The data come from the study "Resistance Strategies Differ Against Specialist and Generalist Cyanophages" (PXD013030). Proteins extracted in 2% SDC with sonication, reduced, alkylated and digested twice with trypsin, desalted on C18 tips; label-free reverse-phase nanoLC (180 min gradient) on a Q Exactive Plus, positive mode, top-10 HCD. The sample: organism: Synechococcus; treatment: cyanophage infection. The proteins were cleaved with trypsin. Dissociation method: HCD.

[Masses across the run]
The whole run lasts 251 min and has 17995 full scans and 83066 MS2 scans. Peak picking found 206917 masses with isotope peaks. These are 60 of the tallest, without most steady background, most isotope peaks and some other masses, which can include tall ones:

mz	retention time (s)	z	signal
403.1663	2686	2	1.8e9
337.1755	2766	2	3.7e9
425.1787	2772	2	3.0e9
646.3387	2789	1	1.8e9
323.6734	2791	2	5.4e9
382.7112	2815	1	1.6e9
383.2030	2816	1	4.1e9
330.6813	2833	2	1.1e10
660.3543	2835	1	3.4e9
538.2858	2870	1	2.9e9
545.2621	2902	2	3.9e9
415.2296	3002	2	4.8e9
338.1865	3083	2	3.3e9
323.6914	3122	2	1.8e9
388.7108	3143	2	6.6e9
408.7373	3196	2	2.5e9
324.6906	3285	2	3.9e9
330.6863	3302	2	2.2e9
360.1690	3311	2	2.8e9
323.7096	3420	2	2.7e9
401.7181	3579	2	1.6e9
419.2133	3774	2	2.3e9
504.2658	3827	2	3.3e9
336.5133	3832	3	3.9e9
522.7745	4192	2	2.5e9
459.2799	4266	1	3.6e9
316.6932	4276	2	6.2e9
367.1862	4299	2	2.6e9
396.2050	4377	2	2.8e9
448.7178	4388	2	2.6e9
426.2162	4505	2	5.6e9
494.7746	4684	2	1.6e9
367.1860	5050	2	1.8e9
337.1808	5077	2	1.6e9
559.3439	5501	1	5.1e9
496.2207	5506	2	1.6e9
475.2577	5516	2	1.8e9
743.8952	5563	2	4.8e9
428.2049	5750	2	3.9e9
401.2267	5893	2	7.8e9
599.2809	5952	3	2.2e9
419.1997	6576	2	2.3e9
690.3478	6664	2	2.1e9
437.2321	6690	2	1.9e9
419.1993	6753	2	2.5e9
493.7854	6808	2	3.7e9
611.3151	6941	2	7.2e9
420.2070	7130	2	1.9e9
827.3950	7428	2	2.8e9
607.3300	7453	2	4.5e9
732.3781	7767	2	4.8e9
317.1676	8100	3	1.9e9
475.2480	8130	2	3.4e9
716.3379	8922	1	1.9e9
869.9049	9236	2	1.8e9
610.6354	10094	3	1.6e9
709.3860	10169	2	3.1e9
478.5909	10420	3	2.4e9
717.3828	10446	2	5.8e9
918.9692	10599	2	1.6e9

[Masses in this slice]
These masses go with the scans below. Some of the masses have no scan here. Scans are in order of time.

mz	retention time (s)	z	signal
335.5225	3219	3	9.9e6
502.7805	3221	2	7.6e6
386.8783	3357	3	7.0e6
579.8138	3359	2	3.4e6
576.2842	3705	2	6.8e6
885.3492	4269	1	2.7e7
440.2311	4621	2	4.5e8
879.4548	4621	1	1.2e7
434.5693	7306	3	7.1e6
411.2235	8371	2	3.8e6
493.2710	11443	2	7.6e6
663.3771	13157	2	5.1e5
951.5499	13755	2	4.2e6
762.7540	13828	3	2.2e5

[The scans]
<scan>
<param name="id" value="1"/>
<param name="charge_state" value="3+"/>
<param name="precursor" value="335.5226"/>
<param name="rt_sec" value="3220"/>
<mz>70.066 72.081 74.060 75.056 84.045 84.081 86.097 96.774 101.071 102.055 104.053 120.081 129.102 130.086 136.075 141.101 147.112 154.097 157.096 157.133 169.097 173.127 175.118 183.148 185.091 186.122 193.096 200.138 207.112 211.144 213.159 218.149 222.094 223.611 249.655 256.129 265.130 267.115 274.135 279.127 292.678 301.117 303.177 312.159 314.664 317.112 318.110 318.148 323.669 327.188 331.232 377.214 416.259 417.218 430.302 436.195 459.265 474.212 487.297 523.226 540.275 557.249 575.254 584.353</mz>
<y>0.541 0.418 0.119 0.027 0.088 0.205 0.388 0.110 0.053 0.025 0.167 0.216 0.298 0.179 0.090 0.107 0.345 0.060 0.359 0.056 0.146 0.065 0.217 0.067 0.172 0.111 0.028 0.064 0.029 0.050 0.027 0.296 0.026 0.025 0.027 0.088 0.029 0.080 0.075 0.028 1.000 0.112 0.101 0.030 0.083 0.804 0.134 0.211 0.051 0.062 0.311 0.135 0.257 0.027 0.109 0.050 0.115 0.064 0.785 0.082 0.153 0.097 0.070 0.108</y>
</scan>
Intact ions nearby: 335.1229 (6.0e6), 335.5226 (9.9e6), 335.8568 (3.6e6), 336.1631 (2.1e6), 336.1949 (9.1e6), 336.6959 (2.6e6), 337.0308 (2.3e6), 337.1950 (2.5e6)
Fragment assignments: 147.112 y1 +K, 74.060 y1++, 218.149 y2 +A, 331.232 y3 +L, 430.302 y4 +V, 474.212 b4, 575.254 b5 +T, 129.102 y1-H2O, 130.086 y1-NH3, 200.138 y2-H2O, 557.249 b5-H2O, 279.127 b5-H2O++, 72.081 immonium V, 84.081 immonium K-NH3, 86.097 immonium L/I
Suggested sequence: NC[+57.0215]KATVLAK
Probability: 99%
Alternatives: none

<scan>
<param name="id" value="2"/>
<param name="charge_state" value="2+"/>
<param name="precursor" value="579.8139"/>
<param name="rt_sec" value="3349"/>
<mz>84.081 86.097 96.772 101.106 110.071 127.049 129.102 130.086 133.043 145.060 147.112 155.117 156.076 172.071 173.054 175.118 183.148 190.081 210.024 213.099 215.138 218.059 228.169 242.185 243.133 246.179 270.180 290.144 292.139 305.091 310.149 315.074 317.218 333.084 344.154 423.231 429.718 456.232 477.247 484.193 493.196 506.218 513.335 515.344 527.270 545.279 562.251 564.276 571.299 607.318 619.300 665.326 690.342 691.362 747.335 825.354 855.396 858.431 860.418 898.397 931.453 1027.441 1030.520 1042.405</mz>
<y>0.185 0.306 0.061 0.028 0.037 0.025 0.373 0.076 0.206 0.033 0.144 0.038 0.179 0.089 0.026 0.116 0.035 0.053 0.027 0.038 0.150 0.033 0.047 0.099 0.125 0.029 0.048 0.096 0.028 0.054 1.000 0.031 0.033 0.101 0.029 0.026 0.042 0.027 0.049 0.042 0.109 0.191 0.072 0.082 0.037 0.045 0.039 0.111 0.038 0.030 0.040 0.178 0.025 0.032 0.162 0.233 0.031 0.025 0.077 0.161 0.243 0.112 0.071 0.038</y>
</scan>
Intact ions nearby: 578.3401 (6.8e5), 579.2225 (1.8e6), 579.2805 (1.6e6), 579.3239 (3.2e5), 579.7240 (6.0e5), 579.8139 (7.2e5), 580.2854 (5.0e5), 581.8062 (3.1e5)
Fragment assignments: 175.118 y1 +R, 545.279 y5, 747.335 y7 +SD, 860.418 y8 +I, 931.453 y9 +A, 1030.520 y10 +V, 228.169 b2 +KV, 101.106 a1, 571.299 prec-NH3++, 84.081 immonium K-NH3, 86.097 immonium L/I
Suggested sequence: KVAISDNAQGR
Probability: 95%
Alternatives: none

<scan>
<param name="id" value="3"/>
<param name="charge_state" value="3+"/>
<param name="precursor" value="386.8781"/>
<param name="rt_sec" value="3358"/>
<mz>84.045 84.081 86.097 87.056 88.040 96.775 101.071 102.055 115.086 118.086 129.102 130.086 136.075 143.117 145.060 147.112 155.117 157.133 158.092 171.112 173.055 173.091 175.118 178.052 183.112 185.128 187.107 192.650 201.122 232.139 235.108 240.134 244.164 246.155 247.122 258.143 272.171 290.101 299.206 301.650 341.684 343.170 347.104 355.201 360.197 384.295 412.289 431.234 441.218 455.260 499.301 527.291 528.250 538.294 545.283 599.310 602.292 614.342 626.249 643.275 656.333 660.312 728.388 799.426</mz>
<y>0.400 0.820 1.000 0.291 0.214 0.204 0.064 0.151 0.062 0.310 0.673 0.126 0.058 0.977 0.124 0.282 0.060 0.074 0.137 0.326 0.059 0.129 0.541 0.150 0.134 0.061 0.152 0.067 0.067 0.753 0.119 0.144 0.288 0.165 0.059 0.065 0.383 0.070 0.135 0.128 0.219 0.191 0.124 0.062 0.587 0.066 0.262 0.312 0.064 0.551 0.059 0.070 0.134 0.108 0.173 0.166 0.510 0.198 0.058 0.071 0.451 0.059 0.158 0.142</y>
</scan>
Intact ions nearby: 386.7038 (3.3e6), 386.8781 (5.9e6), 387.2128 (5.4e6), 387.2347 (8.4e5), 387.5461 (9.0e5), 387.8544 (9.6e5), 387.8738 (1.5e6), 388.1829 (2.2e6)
Fragment assignments: 175.118 y1 +R, 232.139 y2 +G, 360.197 y3 +Q, 431.234 y4 +A, 545.283 y5 +N, 660.312 y6 +D, 299.206 b3 +KVA, 412.289 b4 +I, 614.342 b6 +SD, 728.388 b7 +N, 799.426 b8 +A, 158.092 y1-NH3, 343.170 y3-NH3, 528.250 y5-NH3, 643.275 y6-NH3, 384.295 a4, 84.045 immonium Q-NH3, 84.081 immonium K-NH3, 86.097 immonium L/I, 87.056 immonium N, 88.040 immonium D, 101.071 immonium Q
Suggested sequence: KVAISDNAQGR
Probability: 99%
Alternatives: none

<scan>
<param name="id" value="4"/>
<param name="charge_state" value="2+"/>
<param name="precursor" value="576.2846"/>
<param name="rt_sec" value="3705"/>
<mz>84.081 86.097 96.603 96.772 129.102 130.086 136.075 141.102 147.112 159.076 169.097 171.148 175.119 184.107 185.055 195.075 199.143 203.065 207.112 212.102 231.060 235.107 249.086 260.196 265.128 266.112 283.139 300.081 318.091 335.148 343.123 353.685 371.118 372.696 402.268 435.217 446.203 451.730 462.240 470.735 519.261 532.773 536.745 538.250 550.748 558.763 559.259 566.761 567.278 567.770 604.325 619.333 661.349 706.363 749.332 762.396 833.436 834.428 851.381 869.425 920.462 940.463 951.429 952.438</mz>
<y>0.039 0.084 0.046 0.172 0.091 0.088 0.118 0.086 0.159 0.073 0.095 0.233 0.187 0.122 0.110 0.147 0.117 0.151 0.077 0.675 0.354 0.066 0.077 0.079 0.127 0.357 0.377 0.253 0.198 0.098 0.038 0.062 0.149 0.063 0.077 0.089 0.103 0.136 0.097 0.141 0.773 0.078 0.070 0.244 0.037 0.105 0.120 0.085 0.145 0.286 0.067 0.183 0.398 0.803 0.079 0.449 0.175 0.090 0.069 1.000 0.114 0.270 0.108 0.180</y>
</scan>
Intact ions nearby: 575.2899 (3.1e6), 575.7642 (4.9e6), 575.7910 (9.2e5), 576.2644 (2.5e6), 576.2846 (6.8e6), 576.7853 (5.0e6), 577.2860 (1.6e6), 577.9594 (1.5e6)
Fragment assignments: 175.119 y1 +R, 335.148 y2 +C[+57.0215], 619.333 y4 +VK[+57.0215], 706.363 y5 +S, 353.685 y5++, 869.425 y6 +Y, 435.217 y6++, 940.463 y7 +A, 470.735 y7++, 519.261 y8++ +P, 212.102 b2 +NP, 283.139 b3 +A, 446.203 b4 +Y, 195.075 b2-NH3, 265.128 b3-H2O, 266.112 b3-NH3, 184.107 a2, 567.278 prec-H2O++, 567.770 prec-NH3++, 141.102 int PA-CO, 169.097 int PA, 207.112 int AY-CO, 235.107 int AY, 136.075 immonium Y
Suggested sequence: NPAYSVK[+57.0215]C[+57.0215]R
Probability: 75%
Alternatives: none

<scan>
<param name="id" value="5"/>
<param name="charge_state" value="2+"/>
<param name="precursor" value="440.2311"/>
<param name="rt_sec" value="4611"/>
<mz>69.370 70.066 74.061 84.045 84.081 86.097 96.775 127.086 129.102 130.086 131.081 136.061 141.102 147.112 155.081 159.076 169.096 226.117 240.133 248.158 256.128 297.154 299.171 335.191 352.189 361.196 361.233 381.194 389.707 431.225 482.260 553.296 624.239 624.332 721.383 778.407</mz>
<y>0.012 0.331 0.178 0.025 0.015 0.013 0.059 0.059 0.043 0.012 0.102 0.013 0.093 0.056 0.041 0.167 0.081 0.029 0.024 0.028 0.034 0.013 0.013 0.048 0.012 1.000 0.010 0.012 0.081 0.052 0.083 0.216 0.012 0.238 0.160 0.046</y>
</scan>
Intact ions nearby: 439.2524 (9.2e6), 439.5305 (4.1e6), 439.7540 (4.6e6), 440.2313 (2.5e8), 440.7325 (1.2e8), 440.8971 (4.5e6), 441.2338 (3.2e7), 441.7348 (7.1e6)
Fragment assignments: 147.112 y1 +K, 248.158 y2 +T, 335.191 y3 +S, 482.260 y4 +F, 553.296 y5 +A, 624.332 y6 +A, 721.383 y7 +P, 361.196 y7++, 778.407 y8 +G, 389.707 y8++, 159.076 b2 +TG, 256.128 b3 +P, 129.102 y1-H2O, 130.086 y1-NH3, 352.189 y7-H2O++, 381.194 y8-NH3++, 74.061 a1, 131.081 a2, 431.225 prec-H2O++, 127.086 int GP-CO, 141.102 int PA-CO, 155.081 int GP, 169.096 int PA, 226.117 int GPA, 240.133 int PAA, 297.154 int GPAA, 70.066 immonium P, 84.081 immonium K-NH3
Suggested sequence: TGPAAFSTK
Probability: 99%
Alternatives: none

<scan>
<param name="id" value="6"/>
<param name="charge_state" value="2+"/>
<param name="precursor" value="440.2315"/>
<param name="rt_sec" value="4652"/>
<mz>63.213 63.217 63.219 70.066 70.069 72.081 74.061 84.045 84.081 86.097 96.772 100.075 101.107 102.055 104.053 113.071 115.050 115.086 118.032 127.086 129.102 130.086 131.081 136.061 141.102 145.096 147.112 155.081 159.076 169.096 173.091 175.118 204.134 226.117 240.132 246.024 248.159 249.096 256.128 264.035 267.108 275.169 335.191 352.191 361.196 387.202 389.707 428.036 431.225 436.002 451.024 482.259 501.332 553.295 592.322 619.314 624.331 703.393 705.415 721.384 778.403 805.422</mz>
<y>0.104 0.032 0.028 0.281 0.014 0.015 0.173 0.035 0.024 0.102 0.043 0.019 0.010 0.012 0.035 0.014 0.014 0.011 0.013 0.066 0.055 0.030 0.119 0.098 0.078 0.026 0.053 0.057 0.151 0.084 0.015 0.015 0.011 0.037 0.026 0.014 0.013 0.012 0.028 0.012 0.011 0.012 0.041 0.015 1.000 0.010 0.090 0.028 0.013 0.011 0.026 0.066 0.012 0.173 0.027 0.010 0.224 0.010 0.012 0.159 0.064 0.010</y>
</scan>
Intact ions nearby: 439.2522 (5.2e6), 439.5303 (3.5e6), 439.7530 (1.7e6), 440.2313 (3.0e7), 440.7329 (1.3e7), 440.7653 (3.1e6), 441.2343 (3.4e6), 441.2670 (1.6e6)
Same precursor as scan 5. Recurring here: scan 5's y3, y4, y5, y6, y7, y7++, y8 and y8++.
Fragment assignments: 147.112 y1 +K, 248.159 y2 +T, 335.191 y3 +S, 482.259 y4 +F, 553.295 y5 +A, 624.331 y6 +A, 721.384 y7 +P, 361.196 y7++, 778.403 y8 +G, 389.707 y8++, 159.076 b2 +TG, 256.128 b3 +P, 129.102 y1-H2O, 130.086 y1-NH3, 352.191 y7-H2O++, 74.061 a1, 131.081 a2, 431.225 prec-H2O++, 127.086 int GP-CO, 141.102 int PA-CO, 155.081 int GP, 169.096 int PA, 226.117 int GPA, 240.132 int PAA, 387.202 int PAAF, 70.066 immonium P, 84.081 immonium K-NH3, 101.107 immonium K
Suggested sequence: TGPAAFSTK
Probability: 99%
Alternatives: none

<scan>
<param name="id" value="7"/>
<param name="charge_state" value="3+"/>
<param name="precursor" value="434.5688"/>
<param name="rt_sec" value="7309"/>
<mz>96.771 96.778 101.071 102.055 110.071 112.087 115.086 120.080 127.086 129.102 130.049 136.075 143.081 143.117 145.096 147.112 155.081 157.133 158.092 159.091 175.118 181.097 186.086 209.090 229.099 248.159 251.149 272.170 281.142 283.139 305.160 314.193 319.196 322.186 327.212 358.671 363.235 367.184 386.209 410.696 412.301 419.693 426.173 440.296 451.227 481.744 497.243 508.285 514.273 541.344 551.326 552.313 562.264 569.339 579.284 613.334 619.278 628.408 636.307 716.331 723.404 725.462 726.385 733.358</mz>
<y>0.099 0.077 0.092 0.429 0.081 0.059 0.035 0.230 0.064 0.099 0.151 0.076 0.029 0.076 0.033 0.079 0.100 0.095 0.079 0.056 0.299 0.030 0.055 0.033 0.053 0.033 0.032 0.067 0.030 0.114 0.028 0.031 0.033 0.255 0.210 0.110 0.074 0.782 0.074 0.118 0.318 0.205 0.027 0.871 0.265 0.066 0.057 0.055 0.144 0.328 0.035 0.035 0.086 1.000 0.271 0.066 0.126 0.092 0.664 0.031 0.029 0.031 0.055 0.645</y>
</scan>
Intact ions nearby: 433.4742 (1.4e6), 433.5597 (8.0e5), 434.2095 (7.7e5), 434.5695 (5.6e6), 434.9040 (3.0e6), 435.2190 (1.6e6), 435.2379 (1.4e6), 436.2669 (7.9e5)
Fragment assignments: 175.118 y1 +R, 322.186 y2 +F, 451.227 y3 +E, 579.284 y4 +Q, 636.307 y5 +G, 733.358 y6 +P, 367.184 y6++, 327.212 b3 +RLG, 440.296 b4 +L, 569.339 b5 +E, 158.092 y1-NH3, 305.160 y2-NH3, 562.264 y4-NH3, 281.142 y4-H2O++, 619.278 y5-NH3, 716.331 y6-NH3, 358.671 y6-NH3++, 127.086 b2-NH3++, 551.326 b5-H2O, 552.313 b5-NH3, 412.301 a4, 541.344 a5, 155.081 int PG, 186.086 int GQ, 283.139 int PGQ, 101.071 immonium Q, 102.055 immonium E, 112.087 immonium R-NH3, 120.080 immonium F
Suggested sequence: RLGLEPGQEFR
Probability: 99%
Alternatives: none

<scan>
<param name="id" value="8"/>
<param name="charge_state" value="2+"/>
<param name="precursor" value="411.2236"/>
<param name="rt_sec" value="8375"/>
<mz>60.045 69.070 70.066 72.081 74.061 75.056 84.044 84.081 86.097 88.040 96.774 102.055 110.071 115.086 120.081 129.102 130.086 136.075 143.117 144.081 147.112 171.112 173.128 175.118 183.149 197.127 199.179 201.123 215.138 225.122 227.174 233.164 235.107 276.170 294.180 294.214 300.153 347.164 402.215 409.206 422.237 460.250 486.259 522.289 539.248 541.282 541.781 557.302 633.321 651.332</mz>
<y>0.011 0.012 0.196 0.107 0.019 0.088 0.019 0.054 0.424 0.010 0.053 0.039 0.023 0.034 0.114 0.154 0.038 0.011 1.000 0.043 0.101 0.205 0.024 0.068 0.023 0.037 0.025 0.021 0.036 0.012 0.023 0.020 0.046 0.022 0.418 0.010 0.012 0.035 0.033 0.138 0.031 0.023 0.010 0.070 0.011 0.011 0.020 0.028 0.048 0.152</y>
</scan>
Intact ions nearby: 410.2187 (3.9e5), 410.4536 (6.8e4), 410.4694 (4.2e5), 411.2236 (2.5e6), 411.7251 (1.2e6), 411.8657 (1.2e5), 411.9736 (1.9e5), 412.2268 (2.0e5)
Fragment assignments: 147.112 y1 +K, 294.180 y2 +F, 409.206 y3 +N[+0.9840], 522.289 y4 +L, 651.332 y5 +E, 171.112 b2 +GI, 300.153 b3 +E, 129.102 y1-H2O, 130.086 y1-NH3, 276.170 y2-H2O, 633.321 y5-H2O, 143.117 a2, 402.215 prec-H2O++, 84.044 immonium E-H2O, 84.081 immonium K-NH3, 86.097 immonium L/I, 102.055 immonium E, 120.081 immonium F
Suggested sequence: GIELN[+0.9840]FK
Probability: 99%
Alternatives: none

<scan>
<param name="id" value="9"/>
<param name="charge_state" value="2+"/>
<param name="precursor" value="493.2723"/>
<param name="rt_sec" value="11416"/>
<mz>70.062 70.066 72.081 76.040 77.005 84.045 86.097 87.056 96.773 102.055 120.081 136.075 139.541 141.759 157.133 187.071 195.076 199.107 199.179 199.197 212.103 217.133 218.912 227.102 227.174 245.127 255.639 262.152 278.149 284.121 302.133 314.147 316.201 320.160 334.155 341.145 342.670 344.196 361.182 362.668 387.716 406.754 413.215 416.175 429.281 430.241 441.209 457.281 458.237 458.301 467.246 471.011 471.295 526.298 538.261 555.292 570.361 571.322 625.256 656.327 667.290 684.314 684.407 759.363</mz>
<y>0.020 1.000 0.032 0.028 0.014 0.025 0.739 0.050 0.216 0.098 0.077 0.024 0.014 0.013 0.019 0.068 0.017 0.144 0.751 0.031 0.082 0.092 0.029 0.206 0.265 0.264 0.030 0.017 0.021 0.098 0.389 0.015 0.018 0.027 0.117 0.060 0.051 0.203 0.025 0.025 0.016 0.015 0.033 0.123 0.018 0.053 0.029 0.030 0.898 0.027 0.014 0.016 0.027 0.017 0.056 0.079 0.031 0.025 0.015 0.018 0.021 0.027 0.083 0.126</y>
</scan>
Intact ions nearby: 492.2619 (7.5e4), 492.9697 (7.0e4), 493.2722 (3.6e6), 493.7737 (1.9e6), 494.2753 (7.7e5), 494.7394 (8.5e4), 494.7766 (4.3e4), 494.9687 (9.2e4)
Fragment assignments: -
Suggested sequence: no confident match

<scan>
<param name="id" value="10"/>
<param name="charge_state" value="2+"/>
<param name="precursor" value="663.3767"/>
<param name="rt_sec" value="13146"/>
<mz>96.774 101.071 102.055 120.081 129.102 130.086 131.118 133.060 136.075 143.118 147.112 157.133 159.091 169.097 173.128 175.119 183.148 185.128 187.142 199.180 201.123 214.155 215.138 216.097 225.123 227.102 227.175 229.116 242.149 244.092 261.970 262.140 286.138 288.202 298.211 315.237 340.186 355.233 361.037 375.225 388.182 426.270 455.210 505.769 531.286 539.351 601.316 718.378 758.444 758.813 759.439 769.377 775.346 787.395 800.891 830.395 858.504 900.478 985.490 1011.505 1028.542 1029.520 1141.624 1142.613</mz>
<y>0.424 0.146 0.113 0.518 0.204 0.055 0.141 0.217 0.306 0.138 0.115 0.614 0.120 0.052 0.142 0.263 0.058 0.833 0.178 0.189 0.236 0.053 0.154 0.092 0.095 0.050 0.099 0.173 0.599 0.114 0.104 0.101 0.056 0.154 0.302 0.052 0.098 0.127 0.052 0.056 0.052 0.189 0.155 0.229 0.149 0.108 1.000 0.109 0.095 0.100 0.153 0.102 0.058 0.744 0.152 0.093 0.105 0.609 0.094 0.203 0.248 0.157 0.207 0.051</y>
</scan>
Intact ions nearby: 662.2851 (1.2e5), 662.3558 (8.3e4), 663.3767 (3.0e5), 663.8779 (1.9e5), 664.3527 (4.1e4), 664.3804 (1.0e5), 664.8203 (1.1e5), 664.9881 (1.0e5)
Fragment assignments: 147.112 y1 +K, 262.140 y2 +D, 375.225 y3 +L, 601.316 y5 +PE, 787.395 y6 +W, 900.478 y7 +L, 1028.542 y8 +Q, 1141.624 y9 +L, 185.128 b2 +AL, 298.211 b3 +L, 426.270 b4 +Q, 539.351 b5 +L, 129.102 y1-H2O, 130.086 y1-NH3, 769.377 y6-H2O, 1011.505 y8-NH3, 505.769 y8-H2O++, 157.133 a2, 199.180 int LL-CO, 201.123 int LD-CO, 214.155 int LQ-CO, 227.102 int PE, 227.175 int LL, 229.116 int LD, 242.149 int LQ, 340.186 int PEL, 355.233 int LLQ, 455.210 int PELD, 101.071 immonium Q, 102.055 immonium E, 159.091 immonium W
Suggested sequence: ALLQLWPELDK
Probability: 99%
Alternatives: none

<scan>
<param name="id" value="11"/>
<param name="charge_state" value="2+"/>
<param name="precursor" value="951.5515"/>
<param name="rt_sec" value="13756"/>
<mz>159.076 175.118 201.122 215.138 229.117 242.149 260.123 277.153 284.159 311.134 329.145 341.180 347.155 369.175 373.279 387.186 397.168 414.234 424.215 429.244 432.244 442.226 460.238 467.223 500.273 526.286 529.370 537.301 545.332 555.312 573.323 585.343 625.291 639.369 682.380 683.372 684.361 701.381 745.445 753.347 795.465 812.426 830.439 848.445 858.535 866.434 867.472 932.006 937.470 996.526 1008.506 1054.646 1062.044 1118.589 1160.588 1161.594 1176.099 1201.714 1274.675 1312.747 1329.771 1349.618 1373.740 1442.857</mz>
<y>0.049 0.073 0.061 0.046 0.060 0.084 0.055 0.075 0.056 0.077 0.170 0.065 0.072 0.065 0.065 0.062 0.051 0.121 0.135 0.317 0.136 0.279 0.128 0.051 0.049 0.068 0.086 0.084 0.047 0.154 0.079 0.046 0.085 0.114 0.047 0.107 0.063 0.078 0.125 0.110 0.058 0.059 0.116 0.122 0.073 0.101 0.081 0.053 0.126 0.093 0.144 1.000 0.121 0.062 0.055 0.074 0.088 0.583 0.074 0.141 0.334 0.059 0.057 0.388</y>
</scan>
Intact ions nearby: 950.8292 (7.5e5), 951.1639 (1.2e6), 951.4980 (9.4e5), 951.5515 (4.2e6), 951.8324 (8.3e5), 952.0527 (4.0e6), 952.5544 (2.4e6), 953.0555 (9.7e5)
Fragment assignments: 373.279 y3 +LLK, 529.370 y5 +GV, 745.445 y7 +SE, 1054.646 y10 +PVL, 1201.714 y11 +F, 1329.771 y12 +Q, 1442.857 y13 +L, 159.076 b2 +TG, 260.123 b3 +T, 347.155 b4 +S, 460.238 b5 +I, 573.323 b6 +L, 701.381 b7 +Q, 848.445 b8 +F, 1312.747 y12-NH3, 329.145 b4-H2O, 442.226 b5-H2O, 555.312 b6-H2O, 683.372 b7-H2O, 684.361 b7-NH3, 830.439 b8-H2O, 432.244 a5, 201.122 int SI, 242.149 int LQ, 387.186 int LSEG, 526.286 int PVLSE
Suggested sequence: TGTSILQFPVLSEGVLLK
Probability: 99%
Alternatives: none

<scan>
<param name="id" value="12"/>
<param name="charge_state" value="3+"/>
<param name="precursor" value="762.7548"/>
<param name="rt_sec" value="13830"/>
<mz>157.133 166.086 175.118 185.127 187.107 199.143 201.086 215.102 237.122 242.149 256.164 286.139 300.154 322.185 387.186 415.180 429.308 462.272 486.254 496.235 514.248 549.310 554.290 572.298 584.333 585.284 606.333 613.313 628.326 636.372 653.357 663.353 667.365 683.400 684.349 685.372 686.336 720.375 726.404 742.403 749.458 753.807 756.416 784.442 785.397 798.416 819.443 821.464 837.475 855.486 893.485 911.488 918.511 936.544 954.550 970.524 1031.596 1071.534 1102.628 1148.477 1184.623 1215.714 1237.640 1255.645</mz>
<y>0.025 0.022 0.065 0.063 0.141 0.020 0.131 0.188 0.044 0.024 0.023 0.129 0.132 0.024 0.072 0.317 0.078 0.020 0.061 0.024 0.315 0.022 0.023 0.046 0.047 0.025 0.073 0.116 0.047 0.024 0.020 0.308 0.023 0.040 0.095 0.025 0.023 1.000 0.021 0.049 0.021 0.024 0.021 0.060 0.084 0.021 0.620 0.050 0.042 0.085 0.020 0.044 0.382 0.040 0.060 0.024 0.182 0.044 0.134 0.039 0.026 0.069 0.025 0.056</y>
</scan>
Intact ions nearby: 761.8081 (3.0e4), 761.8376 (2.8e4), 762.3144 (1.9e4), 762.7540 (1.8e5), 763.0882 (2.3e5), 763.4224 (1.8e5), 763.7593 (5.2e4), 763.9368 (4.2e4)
Fragment assignments: 175.118 y1 +R, 322.185 y2 +F, 549.310 y4 +NI, 606.333 y5 +G, 663.353 y6 +G, 720.375 y7 +G, 819.443 y8 +V, 918.511 y9 +V, 1031.596 y10 +I, 1102.628 y11 +A, 1215.714 y12 +L, 215.102 b2 +DV, 286.139 b3 +A, 415.180 b4 +E, 514.248 b5 +V, 613.313 b6 +V, 684.349 b7 +A, 785.397 b8 +T, 1071.534 b11 +GTQ, 1255.645 b13 +LA, 496.235 b5-H2O, 1237.640 b13-H2O, 187.107 a2, 387.186 a4, 486.254 a5, 157.133 int LA-CO, 185.127 int LA, 199.143 int VV, 201.086 int AE, 242.149 int QL, 256.164 int VVG, 300.154 int VAE
Suggested sequence: DVAEVVATGTQLAIVVGGGNIFR
Probability: 99%
Alternatives: none

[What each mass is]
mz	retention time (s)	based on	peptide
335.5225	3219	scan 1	NC[+57.0215]KATVLAK
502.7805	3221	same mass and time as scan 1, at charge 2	NC[+57.0215]KATVLAK
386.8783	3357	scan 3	KVAISDNAQGR
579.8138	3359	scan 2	KVAISDNAQGR
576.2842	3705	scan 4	NPAYSVK[+57.0215]C[+57.0215]R (uncertain)
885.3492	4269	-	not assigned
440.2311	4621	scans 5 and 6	TGPAAFSTK
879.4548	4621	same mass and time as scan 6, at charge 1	TGPAAFSTK
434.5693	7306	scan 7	RLGLEPGQEFR
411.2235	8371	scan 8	GIELN[+0.9840]FK
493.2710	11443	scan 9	not assigned
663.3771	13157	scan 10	ALLQLWPELDK
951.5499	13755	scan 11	TGTSILQFPVLSEGVLLK
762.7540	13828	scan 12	DVAEVVATGTQLAIVVGGGNIFR